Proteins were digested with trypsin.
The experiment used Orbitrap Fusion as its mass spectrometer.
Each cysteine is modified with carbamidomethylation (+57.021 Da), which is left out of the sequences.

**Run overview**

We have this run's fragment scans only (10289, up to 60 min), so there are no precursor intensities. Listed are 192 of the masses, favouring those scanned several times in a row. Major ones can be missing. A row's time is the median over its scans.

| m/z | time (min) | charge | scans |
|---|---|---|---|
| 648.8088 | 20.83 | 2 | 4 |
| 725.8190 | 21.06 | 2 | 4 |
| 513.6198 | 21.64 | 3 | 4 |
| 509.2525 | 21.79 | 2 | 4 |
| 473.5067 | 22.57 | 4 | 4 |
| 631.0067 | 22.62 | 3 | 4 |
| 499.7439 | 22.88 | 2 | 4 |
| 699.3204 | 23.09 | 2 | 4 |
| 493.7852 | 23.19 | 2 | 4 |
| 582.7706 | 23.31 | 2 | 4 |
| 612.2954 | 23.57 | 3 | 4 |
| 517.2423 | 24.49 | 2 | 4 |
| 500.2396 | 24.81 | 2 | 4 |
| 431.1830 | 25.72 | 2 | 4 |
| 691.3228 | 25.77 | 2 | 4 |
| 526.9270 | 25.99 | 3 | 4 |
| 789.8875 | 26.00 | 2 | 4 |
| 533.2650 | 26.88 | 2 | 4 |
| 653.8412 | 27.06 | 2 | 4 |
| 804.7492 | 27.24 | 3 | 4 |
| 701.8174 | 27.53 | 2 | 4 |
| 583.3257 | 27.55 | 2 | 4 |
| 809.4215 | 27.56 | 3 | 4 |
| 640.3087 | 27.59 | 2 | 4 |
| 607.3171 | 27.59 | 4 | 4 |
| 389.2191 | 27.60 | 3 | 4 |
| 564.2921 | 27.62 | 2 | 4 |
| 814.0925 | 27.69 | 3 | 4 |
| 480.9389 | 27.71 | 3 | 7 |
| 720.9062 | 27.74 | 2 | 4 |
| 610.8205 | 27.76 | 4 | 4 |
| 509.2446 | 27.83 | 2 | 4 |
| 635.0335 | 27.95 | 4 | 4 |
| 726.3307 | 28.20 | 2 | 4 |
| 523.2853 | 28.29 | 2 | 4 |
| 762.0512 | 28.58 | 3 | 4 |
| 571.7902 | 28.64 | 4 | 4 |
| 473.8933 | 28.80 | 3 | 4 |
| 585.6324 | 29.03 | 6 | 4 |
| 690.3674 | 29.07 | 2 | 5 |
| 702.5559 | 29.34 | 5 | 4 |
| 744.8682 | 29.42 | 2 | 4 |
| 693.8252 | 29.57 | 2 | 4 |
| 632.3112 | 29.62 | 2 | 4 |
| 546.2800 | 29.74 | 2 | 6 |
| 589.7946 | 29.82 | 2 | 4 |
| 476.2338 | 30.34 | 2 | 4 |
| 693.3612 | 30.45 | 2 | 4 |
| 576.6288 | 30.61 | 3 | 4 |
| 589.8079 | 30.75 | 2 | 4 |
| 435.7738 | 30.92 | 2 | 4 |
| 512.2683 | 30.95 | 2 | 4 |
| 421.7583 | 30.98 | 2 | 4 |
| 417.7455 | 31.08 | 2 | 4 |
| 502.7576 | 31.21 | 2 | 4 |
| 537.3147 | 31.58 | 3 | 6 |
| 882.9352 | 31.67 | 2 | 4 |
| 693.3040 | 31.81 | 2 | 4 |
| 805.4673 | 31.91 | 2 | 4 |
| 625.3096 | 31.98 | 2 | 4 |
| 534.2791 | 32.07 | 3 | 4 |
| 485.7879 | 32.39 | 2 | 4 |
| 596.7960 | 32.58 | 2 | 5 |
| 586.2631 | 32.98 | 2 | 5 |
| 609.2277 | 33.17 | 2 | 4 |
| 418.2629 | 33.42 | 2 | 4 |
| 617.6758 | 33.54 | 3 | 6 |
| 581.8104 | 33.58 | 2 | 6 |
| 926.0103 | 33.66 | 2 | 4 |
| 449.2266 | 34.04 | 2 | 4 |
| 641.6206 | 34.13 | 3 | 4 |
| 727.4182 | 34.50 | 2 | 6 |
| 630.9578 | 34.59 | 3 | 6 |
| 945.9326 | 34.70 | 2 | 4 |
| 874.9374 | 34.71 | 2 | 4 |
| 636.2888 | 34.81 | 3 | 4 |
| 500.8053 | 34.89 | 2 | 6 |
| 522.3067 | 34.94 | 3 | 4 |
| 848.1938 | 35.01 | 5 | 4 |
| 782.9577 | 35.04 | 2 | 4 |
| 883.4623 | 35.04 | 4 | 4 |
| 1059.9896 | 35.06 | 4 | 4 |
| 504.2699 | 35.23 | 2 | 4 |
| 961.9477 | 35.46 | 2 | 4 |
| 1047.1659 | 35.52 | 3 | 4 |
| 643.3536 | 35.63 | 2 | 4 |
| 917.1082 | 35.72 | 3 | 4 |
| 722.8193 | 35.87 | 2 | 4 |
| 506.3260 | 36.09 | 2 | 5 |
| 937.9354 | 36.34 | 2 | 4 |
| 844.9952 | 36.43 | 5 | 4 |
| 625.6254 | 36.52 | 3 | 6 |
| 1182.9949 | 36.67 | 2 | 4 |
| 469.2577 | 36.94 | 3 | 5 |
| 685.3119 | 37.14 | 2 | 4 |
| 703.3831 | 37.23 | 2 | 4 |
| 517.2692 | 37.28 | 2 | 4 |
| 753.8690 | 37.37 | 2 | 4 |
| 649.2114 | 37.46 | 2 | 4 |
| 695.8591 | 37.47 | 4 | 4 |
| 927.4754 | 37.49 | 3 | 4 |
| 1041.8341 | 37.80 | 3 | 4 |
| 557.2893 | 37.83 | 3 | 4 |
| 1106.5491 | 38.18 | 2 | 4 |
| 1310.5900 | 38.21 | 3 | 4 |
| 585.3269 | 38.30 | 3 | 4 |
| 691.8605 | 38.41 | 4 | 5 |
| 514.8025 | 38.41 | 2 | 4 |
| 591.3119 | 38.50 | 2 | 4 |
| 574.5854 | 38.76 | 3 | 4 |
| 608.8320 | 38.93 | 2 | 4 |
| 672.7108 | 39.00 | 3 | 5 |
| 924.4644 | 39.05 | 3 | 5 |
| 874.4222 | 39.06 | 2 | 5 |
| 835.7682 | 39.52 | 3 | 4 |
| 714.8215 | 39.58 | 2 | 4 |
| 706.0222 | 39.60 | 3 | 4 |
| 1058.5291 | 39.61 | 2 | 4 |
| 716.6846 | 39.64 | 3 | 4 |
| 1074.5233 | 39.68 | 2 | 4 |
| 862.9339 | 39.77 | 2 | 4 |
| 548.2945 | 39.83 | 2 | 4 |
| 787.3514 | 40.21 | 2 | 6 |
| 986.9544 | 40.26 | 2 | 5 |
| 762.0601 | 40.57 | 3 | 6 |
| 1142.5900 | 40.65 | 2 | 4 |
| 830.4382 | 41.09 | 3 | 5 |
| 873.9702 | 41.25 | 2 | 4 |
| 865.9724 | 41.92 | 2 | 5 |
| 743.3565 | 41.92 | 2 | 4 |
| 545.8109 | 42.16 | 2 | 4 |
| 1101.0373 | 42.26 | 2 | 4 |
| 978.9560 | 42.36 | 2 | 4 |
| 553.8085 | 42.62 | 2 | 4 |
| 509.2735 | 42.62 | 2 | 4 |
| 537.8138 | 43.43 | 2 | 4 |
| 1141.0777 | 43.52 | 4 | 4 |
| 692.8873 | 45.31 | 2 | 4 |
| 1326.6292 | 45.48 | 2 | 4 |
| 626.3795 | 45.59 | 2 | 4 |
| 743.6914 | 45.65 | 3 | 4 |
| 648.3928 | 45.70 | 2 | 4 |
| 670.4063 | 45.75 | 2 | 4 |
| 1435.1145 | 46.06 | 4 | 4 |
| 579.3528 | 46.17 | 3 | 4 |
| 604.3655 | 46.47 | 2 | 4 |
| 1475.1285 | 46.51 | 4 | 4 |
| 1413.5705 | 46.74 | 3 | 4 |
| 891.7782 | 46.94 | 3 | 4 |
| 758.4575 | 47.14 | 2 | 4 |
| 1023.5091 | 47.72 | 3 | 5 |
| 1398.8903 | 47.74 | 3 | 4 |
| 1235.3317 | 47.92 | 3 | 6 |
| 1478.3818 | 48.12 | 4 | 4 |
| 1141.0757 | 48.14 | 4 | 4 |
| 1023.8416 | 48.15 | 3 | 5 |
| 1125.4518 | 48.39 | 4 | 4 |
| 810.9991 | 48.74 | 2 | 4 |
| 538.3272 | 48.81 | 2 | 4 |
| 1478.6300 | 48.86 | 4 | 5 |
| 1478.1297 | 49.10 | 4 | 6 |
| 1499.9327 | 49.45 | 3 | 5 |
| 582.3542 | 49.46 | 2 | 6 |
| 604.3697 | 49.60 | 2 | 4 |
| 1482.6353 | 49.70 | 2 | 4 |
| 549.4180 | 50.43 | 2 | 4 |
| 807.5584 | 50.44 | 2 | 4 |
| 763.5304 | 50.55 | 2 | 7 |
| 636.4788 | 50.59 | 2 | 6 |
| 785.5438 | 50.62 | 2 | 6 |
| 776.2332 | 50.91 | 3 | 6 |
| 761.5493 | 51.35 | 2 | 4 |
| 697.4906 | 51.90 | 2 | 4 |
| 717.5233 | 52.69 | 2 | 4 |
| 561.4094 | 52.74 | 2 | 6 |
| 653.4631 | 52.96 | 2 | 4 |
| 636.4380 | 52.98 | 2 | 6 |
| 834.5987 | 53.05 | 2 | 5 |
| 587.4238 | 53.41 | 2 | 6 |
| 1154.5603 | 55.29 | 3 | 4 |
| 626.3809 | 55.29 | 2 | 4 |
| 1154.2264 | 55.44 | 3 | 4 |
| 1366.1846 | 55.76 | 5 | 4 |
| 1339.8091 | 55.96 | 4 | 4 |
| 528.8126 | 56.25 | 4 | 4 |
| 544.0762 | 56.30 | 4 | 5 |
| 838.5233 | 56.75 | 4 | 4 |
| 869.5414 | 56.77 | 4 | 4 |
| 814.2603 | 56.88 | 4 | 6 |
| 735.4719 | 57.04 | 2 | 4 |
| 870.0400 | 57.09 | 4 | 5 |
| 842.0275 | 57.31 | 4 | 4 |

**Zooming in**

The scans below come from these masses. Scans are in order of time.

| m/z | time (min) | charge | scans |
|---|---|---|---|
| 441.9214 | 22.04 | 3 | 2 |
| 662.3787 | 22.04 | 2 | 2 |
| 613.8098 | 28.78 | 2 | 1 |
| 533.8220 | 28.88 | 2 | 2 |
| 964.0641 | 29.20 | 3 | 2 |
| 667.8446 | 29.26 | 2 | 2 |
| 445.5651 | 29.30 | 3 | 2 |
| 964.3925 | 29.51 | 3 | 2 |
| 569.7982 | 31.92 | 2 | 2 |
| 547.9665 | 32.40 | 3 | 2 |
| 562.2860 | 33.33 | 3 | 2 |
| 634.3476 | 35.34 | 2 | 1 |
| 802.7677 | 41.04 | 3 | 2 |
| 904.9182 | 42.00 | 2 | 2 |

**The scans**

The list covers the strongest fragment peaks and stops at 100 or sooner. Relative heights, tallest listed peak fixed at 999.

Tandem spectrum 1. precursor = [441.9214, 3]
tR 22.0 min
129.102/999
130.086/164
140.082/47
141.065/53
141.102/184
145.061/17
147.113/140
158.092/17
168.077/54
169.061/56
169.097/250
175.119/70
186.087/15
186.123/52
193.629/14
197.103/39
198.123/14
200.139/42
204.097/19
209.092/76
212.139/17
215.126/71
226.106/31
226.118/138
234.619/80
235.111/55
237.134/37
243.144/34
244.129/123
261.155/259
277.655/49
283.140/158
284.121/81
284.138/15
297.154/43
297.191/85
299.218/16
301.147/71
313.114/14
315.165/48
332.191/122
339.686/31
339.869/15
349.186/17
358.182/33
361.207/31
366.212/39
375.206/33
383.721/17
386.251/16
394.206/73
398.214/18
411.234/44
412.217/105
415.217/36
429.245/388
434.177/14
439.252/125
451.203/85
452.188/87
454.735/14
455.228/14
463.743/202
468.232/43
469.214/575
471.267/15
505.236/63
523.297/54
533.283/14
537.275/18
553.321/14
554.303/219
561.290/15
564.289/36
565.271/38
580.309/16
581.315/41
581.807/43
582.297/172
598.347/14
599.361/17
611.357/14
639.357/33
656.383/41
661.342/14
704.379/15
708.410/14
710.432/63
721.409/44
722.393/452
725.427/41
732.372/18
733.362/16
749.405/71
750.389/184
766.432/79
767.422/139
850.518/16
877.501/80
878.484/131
What each peak is: y1 +K = 147.113 | y2 +N = 261.155 | y3 +A = 332.191 | y4 +P = 429.245 | y4^2 = 215.126 | y7 +PAK = 725.427 | y12^2 = 598.347 | b2 +QG = 186.087 | y1-H2O = 129.102 | y1-NH3 = 130.086 | y2-H2O = 243.144 | y2-NH3 = 244.129 | y3-NH3 = 315.165 | y4-H2O = 411.234 | y4-NH3 = 412.217 | b2-H2O = 168.077 | b2-NH3 = 169.061 | b4-NH3 = 313.114 | b5-H2O = 468.232 | b5-NH3 = 469.214 | b5-H2O^2 = 234.619 | b5-NH3^2 = 235.111 | b6-H2O = 581.315 | b6-NH3 = 582.297 | b7-H2O^2 = 339.686 | b8-H2O = 749.405 | b8-NH3 = 750.389 | b8-H2O^2 = 375.206 | b9-H2O = 877.501 | b9-NH3 = 878.484 | b9-H2O^2 = 439.252 | b11-H2O^2 = 523.297 | a2 = 158.092 | internal-PA-CO = 141.102 | internal-GS = 145.061 | internal-PA = 169.097 | internal-AK = 200.139 | internal-PAN = 283.140 | internal-PAK = 297.191 | internal-GSGR = 358.182
Peptide call: QGSGRIPAKPANK
Match probability: 99%
Alternative assignments: -

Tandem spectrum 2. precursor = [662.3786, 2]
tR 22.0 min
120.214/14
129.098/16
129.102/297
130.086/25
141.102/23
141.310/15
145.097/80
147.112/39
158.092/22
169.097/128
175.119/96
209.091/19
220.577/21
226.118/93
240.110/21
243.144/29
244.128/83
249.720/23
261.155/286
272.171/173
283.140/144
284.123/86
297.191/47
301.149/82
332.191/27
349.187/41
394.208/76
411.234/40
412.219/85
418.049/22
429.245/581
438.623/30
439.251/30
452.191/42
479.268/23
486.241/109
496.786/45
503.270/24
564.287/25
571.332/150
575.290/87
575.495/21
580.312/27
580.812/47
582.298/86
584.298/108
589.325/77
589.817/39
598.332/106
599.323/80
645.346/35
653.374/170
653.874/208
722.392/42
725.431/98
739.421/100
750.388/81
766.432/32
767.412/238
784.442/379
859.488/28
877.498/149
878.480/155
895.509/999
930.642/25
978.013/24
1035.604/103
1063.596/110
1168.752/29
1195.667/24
Same neutral mass as scan 1, at another charge and at about the same time. Shared peaks include that scan's y1, y2, y3, y4 and y7.
What each peak is: y1 +K = 147.112 | y2 +N = 261.155 | y3 +A = 332.191 | y4 +P = 429.245 | y7 +PAK = 725.431 | b5 = 486.241 | b6 +I = 599.323 | b8 +PA = 767.412 | b9 +K = 895.509 | b10^2 +P = 496.786 | b11 +A = 1063.596 | b12^2 +N = 589.325 | y1-H2O = 129.102 | y1-NH3 = 130.086 | y2-H2O = 243.144 | y2-NH3 = 244.128 | y4-H2O = 411.234 | y4-NH3 = 412.219 | b6-NH3 = 582.298 | b8-NH3 = 750.388 | b9-H2O = 877.498 | b9-NH3 = 878.480 | b9-H2O^2 = 439.251 | b12-H2O^2 = 580.312 | b12-NH3^2 = 580.812 | a2 = 158.092 | a6 = 571.332 | a8 = 739.421 | a11 = 1035.604 | precursor-H2O^2 = 653.374 | internal-PA-CO = 141.102 | internal-PA = 169.097 | internal-PAN = 283.140 | internal-PAK = 297.191 | precursor-H2O^2 13C = 653.874
Peptide call: QGSGRIPAKPANK
Match probability: 99%
Alternative assignments: -

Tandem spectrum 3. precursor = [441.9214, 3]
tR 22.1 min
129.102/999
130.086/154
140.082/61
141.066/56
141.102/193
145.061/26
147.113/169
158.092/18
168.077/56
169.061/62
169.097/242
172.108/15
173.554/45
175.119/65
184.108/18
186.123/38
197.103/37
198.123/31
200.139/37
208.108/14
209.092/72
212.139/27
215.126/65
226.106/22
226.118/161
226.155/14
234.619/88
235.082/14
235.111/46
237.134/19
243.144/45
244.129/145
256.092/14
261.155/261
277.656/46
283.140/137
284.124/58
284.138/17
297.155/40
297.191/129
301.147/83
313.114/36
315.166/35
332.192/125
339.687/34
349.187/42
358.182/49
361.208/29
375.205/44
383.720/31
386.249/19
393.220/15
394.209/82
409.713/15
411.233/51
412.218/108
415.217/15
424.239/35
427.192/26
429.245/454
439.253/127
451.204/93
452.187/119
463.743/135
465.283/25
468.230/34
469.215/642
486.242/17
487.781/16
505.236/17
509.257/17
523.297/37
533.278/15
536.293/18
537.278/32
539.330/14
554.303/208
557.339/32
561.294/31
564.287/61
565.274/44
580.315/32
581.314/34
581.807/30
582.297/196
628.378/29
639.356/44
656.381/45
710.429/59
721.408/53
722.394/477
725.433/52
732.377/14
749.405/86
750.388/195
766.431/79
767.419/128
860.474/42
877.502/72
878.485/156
Same precursor as scan 1 and at about the same time. Recurring here: that scan's y1, y2, y3, y4, y4^2 and y7.
What each peak is: y1 +K = 147.113 | y2 +N = 261.155 | y3 +A = 332.192 | y4 +P = 429.245 | y4^2 = 215.126 | y5 +K = 557.339 | y6 +A = 628.378 | y7 +P = 725.433 | b5 = 486.242 | b8 +IPA = 767.419 | y1-H2O = 129.102 | y1-NH3 = 130.086 | y2-H2O = 243.144 | y2-NH3 = 244.129 | y3-NH3 = 315.166 | y4-H2O = 411.233 | y4-NH3 = 412.218 | b2-H2O = 168.077 | b2-NH3 = 169.061 | b3-NH3 = 256.092 | b4-NH3 = 313.114 | b5-H2O = 468.230 | b5-NH3 = 469.215 | b5-H2O^2 = 234.619 | b5-NH3^2 = 235.111 | b6-H2O = 581.314 | b6-NH3 = 582.297 | b7-H2O^2 = 339.687 | b8-H2O = 749.405 | b8-NH3 = 750.388 | b8-H2O^2 = 375.205 | b9-H2O = 877.502 | b9-NH3 = 878.485 | b9-H2O^2 = 439.253 | b10-H2O^2 = 487.781 | b11-H2O^2 = 523.297 | b12-H2O^2 = 580.315 | a2 = 158.092 | internal-PA-CO = 141.102 | internal-GS = 145.061 | internal-PA = 169.097 | internal-AK = 200.139 | internal-KP = 226.155 | internal-PAN = 283.140 | internal-PAK = 297.191 | internal-GSGR = 358.182 | internal-PAKPA = 465.283
Peptide call: QGSGRIPAKPANK
Match probability: 99%
Alternative assignments: -

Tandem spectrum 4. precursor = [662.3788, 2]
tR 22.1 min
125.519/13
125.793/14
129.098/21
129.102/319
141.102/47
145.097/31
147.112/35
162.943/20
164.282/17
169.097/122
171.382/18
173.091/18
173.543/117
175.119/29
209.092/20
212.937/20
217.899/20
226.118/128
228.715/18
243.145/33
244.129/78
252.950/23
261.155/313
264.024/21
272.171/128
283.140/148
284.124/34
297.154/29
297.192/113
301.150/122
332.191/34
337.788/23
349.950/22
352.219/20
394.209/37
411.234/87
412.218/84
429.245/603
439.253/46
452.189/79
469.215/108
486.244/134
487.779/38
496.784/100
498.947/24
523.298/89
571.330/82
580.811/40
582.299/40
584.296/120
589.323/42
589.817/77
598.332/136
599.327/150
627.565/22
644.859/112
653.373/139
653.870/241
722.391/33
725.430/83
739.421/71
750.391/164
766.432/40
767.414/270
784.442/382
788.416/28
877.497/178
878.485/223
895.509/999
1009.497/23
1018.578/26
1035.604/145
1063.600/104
Same precursor as scan 2 and at about the same time. Recurring here: that scan's b10^2, b11, b12^2, y1, y2, y3, y4 and y7.
What each peak is: y1 +K = 147.112 | y2 +N = 261.155 | y3 +A = 332.191 | y4 +P = 429.245 | y7 +PAK = 725.430 | b5 = 486.244 | b6 +I = 599.327 | b8 +PA = 767.414 | b9 +K = 895.509 | b10^2 +P = 496.784 | b11 +A = 1063.600 | b12^2 +N = 589.323 | y1-H2O = 129.102 | y2-H2O = 243.145 | y2-NH3 = 244.129 | y4-H2O = 411.234 | y4-NH3 = 412.218 | b5-NH3 = 469.215 | b6-NH3 = 582.299 | b8-NH3 = 750.391 | b9-H2O = 877.497 | b9-NH3 = 878.485 | b9-H2O^2 = 439.253 | b10-H2O^2 = 487.779 | b11-H2O^2 = 523.298 | b12-NH3^2 = 580.811 | a6 = 571.330 | a8 = 739.421 | a11 = 1035.604 | precursor-H2O^2 = 653.373 | precursor-NH3^2 = 653.870 | internal-PA-CO = 141.102 | internal-PA = 169.097 | internal-PAN = 283.140 | internal-PAK = 297.192
Peptide call: QGSGRIPAKPANK
Match probability: 99%
Alternative assignments: -

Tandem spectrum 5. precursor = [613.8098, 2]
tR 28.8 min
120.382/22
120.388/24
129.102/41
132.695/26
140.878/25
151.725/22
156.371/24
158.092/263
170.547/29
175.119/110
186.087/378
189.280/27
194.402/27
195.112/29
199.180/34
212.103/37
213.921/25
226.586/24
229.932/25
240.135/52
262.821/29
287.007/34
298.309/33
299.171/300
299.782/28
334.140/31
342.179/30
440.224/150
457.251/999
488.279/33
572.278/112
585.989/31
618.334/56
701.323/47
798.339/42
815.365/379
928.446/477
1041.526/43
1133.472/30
What each peak is: y1 +R = 175.119 | y4 +PNA = 457.251 | y5 +D = 572.278 | y6 +E = 701.323 | y7 +N = 815.365 | y8 +I = 928.446 | y9 +I = 1041.526 | b2 +NA = 186.087 | b3 +I = 299.171 | y4-NH3 = 440.224 | y7-NH3 = 798.339 | a2 = 158.092 | internal-PN = 212.103
Peptide call: NAIINEDPNAR
Match probability: 99%
Alternative assignments: -

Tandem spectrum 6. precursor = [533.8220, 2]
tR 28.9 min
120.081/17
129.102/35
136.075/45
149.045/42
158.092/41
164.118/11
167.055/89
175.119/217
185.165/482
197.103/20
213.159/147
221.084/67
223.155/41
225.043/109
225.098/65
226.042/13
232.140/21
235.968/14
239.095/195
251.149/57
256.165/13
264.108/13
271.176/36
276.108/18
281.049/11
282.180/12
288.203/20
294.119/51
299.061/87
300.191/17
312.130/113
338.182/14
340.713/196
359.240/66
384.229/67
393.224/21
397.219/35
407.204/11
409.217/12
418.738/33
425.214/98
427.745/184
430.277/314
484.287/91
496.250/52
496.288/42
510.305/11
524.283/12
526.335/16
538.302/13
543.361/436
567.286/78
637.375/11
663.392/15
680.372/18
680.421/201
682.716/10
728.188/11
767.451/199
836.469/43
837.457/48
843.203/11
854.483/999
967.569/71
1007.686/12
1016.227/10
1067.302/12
What each peak is: y1 +R = 175.119 | y2 +I = 288.203 | y3 +A = 359.240 | y4 +A = 430.277 | y5 +L = 543.361 | y6 +H = 680.421 | y6^2 = 340.713 | y7 +S = 767.451 | y7^2 = 384.229 | y8 +S = 854.483 | y8^2 = 427.745 | y9 +I = 967.569 | y9^2 = 484.287 | b2 +VI = 213.159 | b3 +S = 300.191 | b5 +SH = 524.283 | y1-NH3 = 158.092 | y2-NH3 = 271.176 | y5-NH3 = 526.335 | y6-NH3 = 663.392 | y8-H2O = 836.469 | y8-NH3 = 837.457 | y8-H2O^2 = 418.738 | b3-H2O = 282.180 | a2 = 185.165 | a5 = 496.288 | internal-SH-CO = 197.103 | internal-HL-CO = 223.155 | internal-SH = 225.098 | internal-HL = 251.149 | internal-LAA = 256.165 | internal-SSH-H2O = 294.119 | internal-SSH = 312.130 | internal-SHL = 338.182 | internal-HLAA = 393.224 | internal-SHLA = 409.217 | internal-ISSH = 425.214
Peptide call: VISSHLAAIR
Match probability: 99%
Alternative assignments: -

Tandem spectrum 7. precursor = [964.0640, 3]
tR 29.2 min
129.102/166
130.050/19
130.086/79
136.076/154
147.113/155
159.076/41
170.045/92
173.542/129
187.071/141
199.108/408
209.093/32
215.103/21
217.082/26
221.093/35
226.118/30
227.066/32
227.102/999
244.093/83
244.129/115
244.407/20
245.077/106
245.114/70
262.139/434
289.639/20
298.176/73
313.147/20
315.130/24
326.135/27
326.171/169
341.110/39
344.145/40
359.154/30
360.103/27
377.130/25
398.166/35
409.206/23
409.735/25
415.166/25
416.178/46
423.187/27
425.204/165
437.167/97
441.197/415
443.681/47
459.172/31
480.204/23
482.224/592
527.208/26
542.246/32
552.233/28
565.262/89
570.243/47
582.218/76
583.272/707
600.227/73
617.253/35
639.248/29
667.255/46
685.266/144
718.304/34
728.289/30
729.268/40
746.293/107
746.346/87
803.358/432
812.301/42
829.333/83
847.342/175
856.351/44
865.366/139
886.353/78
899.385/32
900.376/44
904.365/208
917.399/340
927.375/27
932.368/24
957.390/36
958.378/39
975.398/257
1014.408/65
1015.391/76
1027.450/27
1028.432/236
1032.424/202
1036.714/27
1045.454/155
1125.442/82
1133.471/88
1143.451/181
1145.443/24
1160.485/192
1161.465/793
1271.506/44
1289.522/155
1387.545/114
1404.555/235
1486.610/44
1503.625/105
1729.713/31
What each peak is: y1 +K = 147.113 | y2 +D = 262.139 | y3 +Y = 425.204 | y4 +G = 482.224 | y5 +T = 583.272 | y7 +GY = 803.358 | y8 +N = 917.399 | y9 +Q = 1045.454 | y10 +D = 1160.485 | y11 +E = 1289.522 | y12 +D = 1404.555 | y13 +V = 1503.625 | y15 +PE = 1729.713 | y15^2 = 865.366 | b2 +KD = 244.129 | b3 +D = 359.154 | b6 +SGN = 617.253 | b7 +E = 746.293 | b8 +T = 847.342 | b9 +G = 904.365 | b10 +A = 975.398 | b11 +G = 1032.424 | b12 +E = 1161.465 | b14 +PE = 1387.545 | y1-H2O = 129.102 | y1-NH3 = 130.086 | y2-NH3 = 245.114 | y5-H2O = 565.262 | y8-H2O = 899.385 | y8-NH3 = 900.376 | y9-H2O = 1027.450 | y9-NH3 = 1028.432 | y11-H2O = 1271.506 | y15-H2O^2 = 856.351 | b2-H2O = 226.118 | b2-NH3 = 227.102 | b6-NH3 = 600.227 | b7-H2O = 728.289 | b7-NH3 = 729.268 | b8-H2O = 829.333 | b8-H2O^2 = 415.166 | b9-H2O = 886.353 | b9-H2O^2 = 443.681 | b10-H2O = 957.390 | b11-H2O = 1014.408 | b11-NH3 = 1015.391 | b12-H2O = 1143.451 | b22-H2O^2 = 1145.443 | a7 = 718.304 | a12 = 1133.471 | internal-TG = 159.076 | internal-GE = 187.071 | internal-VD = 215.103 | internal-DE-CO = 217.082 | internal-GY = 221.093 | internal-DE-H2O = 227.066 | internal-NE = 244.093 | internal-DE = 245.077 | internal-GAGE = 315.130 | internal-EVD-H2O = 326.135 | internal-PEV = 326.171 | internal-EVD = 344.145 | internal-DED = 360.103 | internal-TGYD = 437.167 | internal-PEVD = 441.197 | internal-VDED = 459.172 | internal-PEVDE = 570.243 | internal-PEVDED = 685.266 | Y immonium = 136.076
Peptide call: KDDSGNETGAGEPEVDEDQNGYTGYDK
Match probability: 98%
Alternative assignments: -

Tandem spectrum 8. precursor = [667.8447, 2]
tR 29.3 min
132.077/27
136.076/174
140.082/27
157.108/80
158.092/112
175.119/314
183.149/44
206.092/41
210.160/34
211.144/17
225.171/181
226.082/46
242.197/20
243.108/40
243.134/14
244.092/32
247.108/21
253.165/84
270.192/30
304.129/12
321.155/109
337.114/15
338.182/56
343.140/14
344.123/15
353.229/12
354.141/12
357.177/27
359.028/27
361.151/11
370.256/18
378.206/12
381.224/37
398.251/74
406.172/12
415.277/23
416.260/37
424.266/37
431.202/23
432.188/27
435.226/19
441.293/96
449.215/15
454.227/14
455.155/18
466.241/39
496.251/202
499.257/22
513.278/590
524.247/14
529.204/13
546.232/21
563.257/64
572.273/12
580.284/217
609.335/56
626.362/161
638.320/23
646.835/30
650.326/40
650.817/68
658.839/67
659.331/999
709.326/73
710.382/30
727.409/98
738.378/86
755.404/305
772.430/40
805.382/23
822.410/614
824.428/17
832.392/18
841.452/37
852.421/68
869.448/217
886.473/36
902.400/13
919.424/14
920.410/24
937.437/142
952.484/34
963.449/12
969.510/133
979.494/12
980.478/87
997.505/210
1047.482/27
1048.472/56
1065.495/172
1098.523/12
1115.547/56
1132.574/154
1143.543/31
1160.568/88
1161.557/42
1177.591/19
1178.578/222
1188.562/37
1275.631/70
What each peak is: y1 +R = 175.119 | y2 +Y = 338.182 | y3 +Q = 466.241 | y4 +N = 580.284 | y5 +E = 709.326 | y6 +L = 822.410 | y7 +D = 937.437 | y8 +Q = 1065.495 | y9 +L = 1178.578 | b2 +RL = 270.192 | b3 +Q = 398.251 | b4 +D = 513.278 | b5 +L = 626.362 | b6 +E = 755.404 | b6^2 = 378.206 | b7 +N = 869.448 | b7^2 = 435.226 | b8 +Q = 997.505 | b8^2 = 499.257 | b9 +Y = 1160.568 | y1-H2O = 157.108 | y1-NH3 = 158.092 | y2-NH3 = 321.155 | y3-NH3 = 449.215 | y4-NH3 = 563.257 | y6-NH3 = 805.382 | y7-H2O = 919.424 | y7-NH3 = 920.410 | y8-H2O = 1047.482 | y8-NH3 = 1048.472 | y8-H2O^2 = 524.247 | y9-NH3 = 1161.557 | b2-NH3 = 253.165 | b3-NH3 = 381.224 | b4-NH3 = 496.251 | b5-NH3 = 609.335 | b6-NH3 = 738.378 | b7-NH3 = 852.421 | b8-H2O = 979.494 | b8-NH3 = 980.478 | b9-NH3 = 1143.543 | b9-NH3^2 = 572.273 | a2 = 242.197 | a3 = 370.256 | a6 = 727.409 | a7 = 841.452 | a8 = 969.510 | a9 = 1132.574 | precursor-H2O^2 = 658.839 | precursor-NH3^2 = 659.331 | internal-NQ = 243.108 | internal-LE = 243.134 | internal-QD = 244.092 | internal-LQD = 357.177 | internal-NQY = 406.172 | Y immonium = 136.076
Peptide call: RLQDLENQYR
Match probability: 99%
Alternative assignments: -

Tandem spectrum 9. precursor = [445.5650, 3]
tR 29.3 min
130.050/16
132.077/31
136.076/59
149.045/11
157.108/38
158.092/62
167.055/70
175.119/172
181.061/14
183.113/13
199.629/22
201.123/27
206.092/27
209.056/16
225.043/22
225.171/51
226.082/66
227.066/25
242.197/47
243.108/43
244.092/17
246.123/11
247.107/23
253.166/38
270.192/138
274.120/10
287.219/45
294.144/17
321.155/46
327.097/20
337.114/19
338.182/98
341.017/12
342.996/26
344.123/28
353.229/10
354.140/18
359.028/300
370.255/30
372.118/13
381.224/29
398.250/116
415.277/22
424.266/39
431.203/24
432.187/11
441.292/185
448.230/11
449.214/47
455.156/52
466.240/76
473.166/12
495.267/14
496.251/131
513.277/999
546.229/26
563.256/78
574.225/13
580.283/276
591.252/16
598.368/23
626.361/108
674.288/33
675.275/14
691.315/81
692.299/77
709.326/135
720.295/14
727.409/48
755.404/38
Same neutral mass as scan 8, in a different charge state and at about the same time. The peaks in common include that scan's b4, b5, b6, y1, y2, y3, y4 and y5.
What each peak is: y1 +R = 175.119 | y2 +Y = 338.182 | y3 +Q = 466.240 | y4 +N = 580.283 | y5 +E = 709.326 | b2 +RL = 270.192 | b3 +Q = 398.250 | b3^2 = 199.629 | b4 +D = 513.277 | b5 +L = 626.361 | b6 +E = 755.404 | y1-H2O = 157.108 | y1-NH3 = 158.092 | y2-NH3 = 321.155 | y3-H2O = 448.230 | y3-NH3 = 449.214 | y4-NH3 = 563.256 | y5-H2O = 691.315 | y5-NH3 = 692.299 | b2-NH3 = 253.166 | b3-NH3 = 381.224 | b4-H2O = 495.267 | b4-NH3 = 496.251 | a2 = 242.197 | a3 = 370.255 | a5 = 598.368 | a6 = 727.409 | internal-NQ = 243.108 | internal-QD = 244.092 | Y immonium = 136.076
Peptide call: RLQDLENQYR
Match probability: 99%
Alternative assignments: -

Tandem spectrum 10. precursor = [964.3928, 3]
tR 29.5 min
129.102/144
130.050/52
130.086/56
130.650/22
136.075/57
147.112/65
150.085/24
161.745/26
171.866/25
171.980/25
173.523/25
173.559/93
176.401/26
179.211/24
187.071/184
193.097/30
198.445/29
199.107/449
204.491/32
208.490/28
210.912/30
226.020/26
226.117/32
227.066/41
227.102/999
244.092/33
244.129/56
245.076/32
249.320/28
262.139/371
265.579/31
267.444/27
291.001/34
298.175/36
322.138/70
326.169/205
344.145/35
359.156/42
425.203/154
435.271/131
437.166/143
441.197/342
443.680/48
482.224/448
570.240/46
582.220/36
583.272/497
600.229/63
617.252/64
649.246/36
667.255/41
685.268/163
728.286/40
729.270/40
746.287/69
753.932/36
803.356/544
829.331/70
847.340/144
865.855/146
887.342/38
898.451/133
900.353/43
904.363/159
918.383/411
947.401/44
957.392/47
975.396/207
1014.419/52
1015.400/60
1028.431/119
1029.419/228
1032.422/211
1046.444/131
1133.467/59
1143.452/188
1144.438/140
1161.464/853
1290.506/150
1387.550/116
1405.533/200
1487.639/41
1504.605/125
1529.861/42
Relative to scan 7, this peptide measures about 0.99 Da heavier. The peaks in common include that scan's b12, b14, y1, y2, y3, y4, y5 and y7. Shifted by that mass: that scan's y8 to 918.383, y9 to 1046.444, y11 to 1290.506, y12 to 1405.533, y13 to 1504.605.
What each peak is: y1 +K = 147.112 | y2 +D = 262.139 | y3 +Y = 425.203 | y4 +G = 482.224 | y5 +T = 583.272 | y7 +GY = 803.356 | y8 +N[Deamidated] = 918.383 | y9 +Q = 1046.444 | y11 +ED = 1290.506 | y12 +D = 1405.533 | y13 +V = 1504.605 | b2 +KD = 244.129 | b3 +D = 359.156 | b6 +SGN = 617.252 | b7 +E = 746.287 | b8 +T = 847.340 | b9 +G = 904.363 | b10 +A = 975.396 | b11 +G = 1032.422 | b12 +E = 1161.464 | b14 +PE = 1387.550 | b17^2 +VDE = 865.855 | y1-H2O = 129.102 | y1-NH3 = 130.086 | y9-H2O = 1028.431 | y9-NH3 = 1029.419 | b2-H2O = 226.117 | b2-NH3 = 227.102 | b6-NH3 = 600.229 | b7-H2O = 728.286 | b7-NH3 = 729.270 | b8-H2O = 829.331 | b9-NH3 = 887.342 | b9-H2O^2 = 443.680 | b10-H2O = 957.392 | b11-H2O = 1014.419 | b11-NH3 = 1015.400 | b12-H2O = 1143.452 | b12-NH3 = 1144.438 | a10 = 947.401 | a12 = 1133.467 | internal-GE = 187.071 | internal-DE-H2O = 227.066 | internal-NE = 244.092 | internal-DE = 245.076 | internal-GYT = 322.138 | internal-PEV = 326.169 | internal-EVD = 344.145 | internal-N[Deamidated]GYT = 437.166 | internal-PEVD = 441.197 | internal-PEVDE = 570.240 | internal-PEVDED = 685.268 | Y immonium = 136.075
Peptide call: KDDSGNETGAGEPEVDEDQN[Deamidated]GYTGYDK
Match probability: 99%
Alternative assignments: -

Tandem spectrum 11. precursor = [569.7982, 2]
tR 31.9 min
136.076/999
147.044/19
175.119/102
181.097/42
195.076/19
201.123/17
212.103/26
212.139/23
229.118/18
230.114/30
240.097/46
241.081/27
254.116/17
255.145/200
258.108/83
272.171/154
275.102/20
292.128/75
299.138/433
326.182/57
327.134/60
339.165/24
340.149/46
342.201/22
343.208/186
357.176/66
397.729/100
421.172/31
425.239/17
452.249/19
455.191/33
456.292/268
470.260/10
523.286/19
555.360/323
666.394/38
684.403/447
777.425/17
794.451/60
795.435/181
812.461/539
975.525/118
What each peak is: y1 +R = 175.119 | y2 +P = 272.171 | y3 +A = 343.208 | y4 +L = 456.292 | y5 +V = 555.360 | y6 +E = 684.403 | y7 +Q = 812.461 | y8 +Y = 975.525 | b2 +YY = 327.134 | b3 +Q = 455.191 | y2-NH3 = 255.145 | y3-NH3 = 326.182 | y6-H2O = 666.394 | y7-H2O = 794.451 | y7-NH3 = 795.435 | y7-H2O^2 = 397.729 | a2 = 299.138 | internal-EV-CO = 201.123 | internal-EV = 229.118 | internal-QE-CO = 230.114 | internal-QE-H2O = 240.097 | internal-QE = 258.108 | internal-YQ = 292.128 | internal-QEV-H2O = 339.165 | internal-EVL = 342.201 | internal-QEV = 357.176 | internal-YQE = 421.172 | internal-QEVL = 470.260 | Y immonium = 136.076
Peptide call: YYQEVLAPR
Match probability: 99%
Alternative assignments: -

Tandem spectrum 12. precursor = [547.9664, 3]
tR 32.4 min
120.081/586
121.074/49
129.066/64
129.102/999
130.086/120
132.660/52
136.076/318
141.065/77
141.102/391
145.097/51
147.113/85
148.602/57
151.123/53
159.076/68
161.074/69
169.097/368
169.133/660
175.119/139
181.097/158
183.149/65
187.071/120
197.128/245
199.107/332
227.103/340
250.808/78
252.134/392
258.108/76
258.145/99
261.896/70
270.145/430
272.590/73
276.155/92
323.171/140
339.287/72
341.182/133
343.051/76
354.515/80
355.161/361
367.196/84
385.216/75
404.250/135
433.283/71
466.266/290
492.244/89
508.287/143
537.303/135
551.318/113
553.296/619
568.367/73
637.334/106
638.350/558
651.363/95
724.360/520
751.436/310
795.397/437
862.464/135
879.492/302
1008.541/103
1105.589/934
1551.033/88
What each peak is: y1 +K = 147.113 | y2 +E = 276.155 | y3 +K = 404.250 | y4 +F = 551.318 | y5 +S = 638.350 | y6 +L = 751.436 | y7 +Q = 879.492 | y8 +E = 1008.541 | y9 +P = 1105.589 | y9^2 = 553.296 | y11^2 +PV = 651.363 | b2 +AP = 169.097 | b3 +T = 270.145 | b4 +A = 341.182 | b6 +PV = 537.303 | y1-H2O = 129.102 | y1-NH3 = 130.086 | y2-H2O = 258.145 | y7-NH3 = 862.464 | b3-H2O = 252.134 | b4-H2O = 323.171 | a2 = 141.102 | internal-PV-CO = 169.133 | internal-PT-H2O = 181.097 | internal-PV = 197.128 | internal-PT = 199.107 | internal-PE = 227.103 | internal-EQ = 258.108 | internal-PEQ = 355.161 | internal-PTAP = 367.196 | internal-PTAPV = 466.266 | internal-SFKE = 492.244 | F immonium = 120.081
Peptide call: APTAPVPEQLSFKEK
Match probability: 99%
Alternative assignments: -

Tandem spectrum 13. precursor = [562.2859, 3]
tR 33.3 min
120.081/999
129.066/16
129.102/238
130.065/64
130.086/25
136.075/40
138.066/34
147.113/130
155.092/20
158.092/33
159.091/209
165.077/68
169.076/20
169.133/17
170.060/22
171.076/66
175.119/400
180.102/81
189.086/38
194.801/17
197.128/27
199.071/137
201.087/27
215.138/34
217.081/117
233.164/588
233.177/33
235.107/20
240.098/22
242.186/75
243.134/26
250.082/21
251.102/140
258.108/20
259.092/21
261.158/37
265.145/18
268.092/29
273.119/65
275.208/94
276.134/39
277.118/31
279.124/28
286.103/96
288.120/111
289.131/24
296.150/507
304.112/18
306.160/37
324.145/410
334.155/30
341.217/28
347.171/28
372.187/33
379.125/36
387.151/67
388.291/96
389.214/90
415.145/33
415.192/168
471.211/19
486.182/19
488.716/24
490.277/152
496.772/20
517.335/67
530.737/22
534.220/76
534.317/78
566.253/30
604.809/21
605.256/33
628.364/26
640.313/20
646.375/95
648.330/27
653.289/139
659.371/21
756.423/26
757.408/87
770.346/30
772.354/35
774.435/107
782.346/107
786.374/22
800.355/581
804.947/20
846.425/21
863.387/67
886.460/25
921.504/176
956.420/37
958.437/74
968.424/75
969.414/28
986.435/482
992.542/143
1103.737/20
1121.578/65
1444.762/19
What each peak is: y1 +K = 147.113 | y2 +K = 275.208 | y3 +L = 388.291 | y4 +E = 517.335 | y5 +E = 646.375 | y6 +Q = 774.435 | y7 +F = 921.504 | y8 +A = 992.542 | y8^2 = 496.772 | y9 +E = 1121.578 | y10^2 +S = 604.809 | y11^2 +S = 648.330 | b2 +FI = 261.158 | y1-H2O = 129.102 | y1-NH3 = 130.086 | y5-H2O = 628.364 | y6-H2O = 756.423 | y6-NH3 = 757.408 | b3-H2O = 372.187 | a2 = 233.164 | internal-ESS-H2O = 286.103 | internal-SEA = 288.120 | internal-ESS = 304.112 | internal-AFQ = 347.171 | internal-QEE = 387.151 | internal-FQEE = 534.220 | F immonium = 120.081
Peptide call: FIESSEAFQEELKK
Match probability: 99%
Alternative assignments: -

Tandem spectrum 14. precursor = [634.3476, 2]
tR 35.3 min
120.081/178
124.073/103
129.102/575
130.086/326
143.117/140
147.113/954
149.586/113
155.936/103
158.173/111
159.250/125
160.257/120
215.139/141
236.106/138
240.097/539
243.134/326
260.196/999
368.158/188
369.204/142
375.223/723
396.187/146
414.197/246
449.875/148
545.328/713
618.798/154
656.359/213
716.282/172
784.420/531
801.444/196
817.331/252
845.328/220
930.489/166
What each peak is: none
Peptide call: no reliable match

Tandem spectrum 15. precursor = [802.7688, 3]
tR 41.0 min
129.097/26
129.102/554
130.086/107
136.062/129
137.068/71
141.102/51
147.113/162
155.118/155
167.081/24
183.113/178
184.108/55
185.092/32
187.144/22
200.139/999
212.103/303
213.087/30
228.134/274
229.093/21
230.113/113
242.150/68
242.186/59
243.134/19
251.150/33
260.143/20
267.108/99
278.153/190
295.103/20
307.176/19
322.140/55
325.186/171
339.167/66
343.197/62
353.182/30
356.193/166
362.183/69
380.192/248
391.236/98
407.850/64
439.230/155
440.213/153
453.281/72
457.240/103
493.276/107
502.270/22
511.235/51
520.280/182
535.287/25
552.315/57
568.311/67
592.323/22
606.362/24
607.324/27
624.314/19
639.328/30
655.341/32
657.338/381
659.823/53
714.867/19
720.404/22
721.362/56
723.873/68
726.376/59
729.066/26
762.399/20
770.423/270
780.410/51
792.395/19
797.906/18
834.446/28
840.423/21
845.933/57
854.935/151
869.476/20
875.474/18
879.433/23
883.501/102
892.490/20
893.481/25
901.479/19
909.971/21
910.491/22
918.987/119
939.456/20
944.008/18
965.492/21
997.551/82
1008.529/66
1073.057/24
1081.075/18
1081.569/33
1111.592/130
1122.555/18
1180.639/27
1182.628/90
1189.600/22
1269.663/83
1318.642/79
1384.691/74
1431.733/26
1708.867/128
What each peak is: y1 +K = 147.113 | y2 +M = 278.153 | y3 +I = 391.236 | y4 +E = 520.280 | y5 +H = 657.338 | y6 +L = 770.423 | y7 +L = 883.501 | y8 +N = 997.551 | y9 +N = 1111.592 | y10 +A = 1182.628 | y11 +S = 1269.663 | y12 +D = 1384.691 | y15 +PNL = 1708.867 | y15^2 = 854.935 | y16^2 +K = 918.987 | b2 +NL = 228.134 | b3 +Q = 356.193 | b4 +T = 457.240 | b14^2 = 762.399 | b16^2 +LL = 875.474 | b17^2 +H = 944.008 | b18^2 +E = 1008.529 | y1-H2O = 129.102 | y1-NH3 = 130.086 | y2-H2O = 260.143 | y4-H2O = 502.270 | y5-H2O = 639.328 | y15-H2O^2 = 845.933 | y16-H2O^2 = 909.971 | y19-H2O^2 = 1081.075 | y19-NH3^2 = 1081.569 | b3-NH3 = 339.167 | b4-H2O = 439.230 | b4-NH3 = 440.213 | b5-H2O = 552.315 | b8-NH3 = 892.490 | a2 = 200.139 | internal-PN-CO = 184.108 | internal-PN = 212.103 | internal-NN = 229.093 | internal-QT = 230.113 | internal-LQ = 242.150 | internal-IK = 242.186 | internal-EI = 243.134 | internal-LH = 251.150 | internal-HE = 267.108 | internal-PNL = 325.186 | internal-LQT = 343.197 | internal-LHE-H2O = 362.183 | internal-LHE = 380.192 | internal-IKPN = 453.281 | internal-LLHE = 493.276 | internal-HEIM = 511.235
Peptide call: NLQTIKPNLDSANNLLHEIMK
Match probability: 99%
Alternative assignments: -

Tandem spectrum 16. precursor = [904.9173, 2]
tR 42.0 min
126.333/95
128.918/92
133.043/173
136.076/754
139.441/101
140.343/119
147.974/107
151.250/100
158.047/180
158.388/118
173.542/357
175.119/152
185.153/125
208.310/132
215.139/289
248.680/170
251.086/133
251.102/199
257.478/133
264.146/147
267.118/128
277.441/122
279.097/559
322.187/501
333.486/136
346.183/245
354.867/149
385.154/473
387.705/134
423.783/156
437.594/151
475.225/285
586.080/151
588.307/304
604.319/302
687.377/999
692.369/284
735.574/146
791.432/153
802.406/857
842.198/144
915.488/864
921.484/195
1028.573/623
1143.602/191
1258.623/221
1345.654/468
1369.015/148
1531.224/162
What each peak is: y1 +R = 175.119 | y3 +GN = 346.183 | y4 +E = 475.225 | y5 +I = 588.307 | y6 +V = 687.377 | y7 +D = 802.406 | y8 +I = 915.488 | y9 +L = 1028.573 | y10 +D = 1143.602 | y11 +D = 1258.623 | y12 +S = 1345.654 | b2 +YD = 279.097 | a2 = 251.102 | Y immonium = 136.076
Peptide call: YDANSDDLIDVIEGNR
Match probability: 99%
Alternative assignments: -

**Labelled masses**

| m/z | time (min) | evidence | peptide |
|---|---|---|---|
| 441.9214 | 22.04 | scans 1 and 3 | QGSGRIPAKPANK |
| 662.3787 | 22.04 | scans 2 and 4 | QGSGRIPAKPANK |
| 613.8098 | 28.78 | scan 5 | NAIINEDPNAR |
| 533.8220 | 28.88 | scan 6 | VISSHLAAIR |
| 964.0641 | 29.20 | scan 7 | KDDSGNETGAGEPEVDEDQNGYTGYDK |
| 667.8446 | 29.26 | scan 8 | RLQDLENQYR |
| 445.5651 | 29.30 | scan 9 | RLQDLENQYR |
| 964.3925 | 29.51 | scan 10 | KDDSGNETGAGEPEVDEDQN[Deamidated]GYTGYDK |
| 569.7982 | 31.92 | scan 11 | YYQEVLAPR |
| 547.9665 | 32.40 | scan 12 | APTAPVPEQLSFKEK |
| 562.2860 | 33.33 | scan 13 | FIESSEAFQEELKK |
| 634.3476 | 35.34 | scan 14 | unknown |
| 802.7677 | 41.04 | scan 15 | NLQTIKPNLDSANNLLHEIMK |
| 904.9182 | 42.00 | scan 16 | YDANSDDLIDVIEGNR |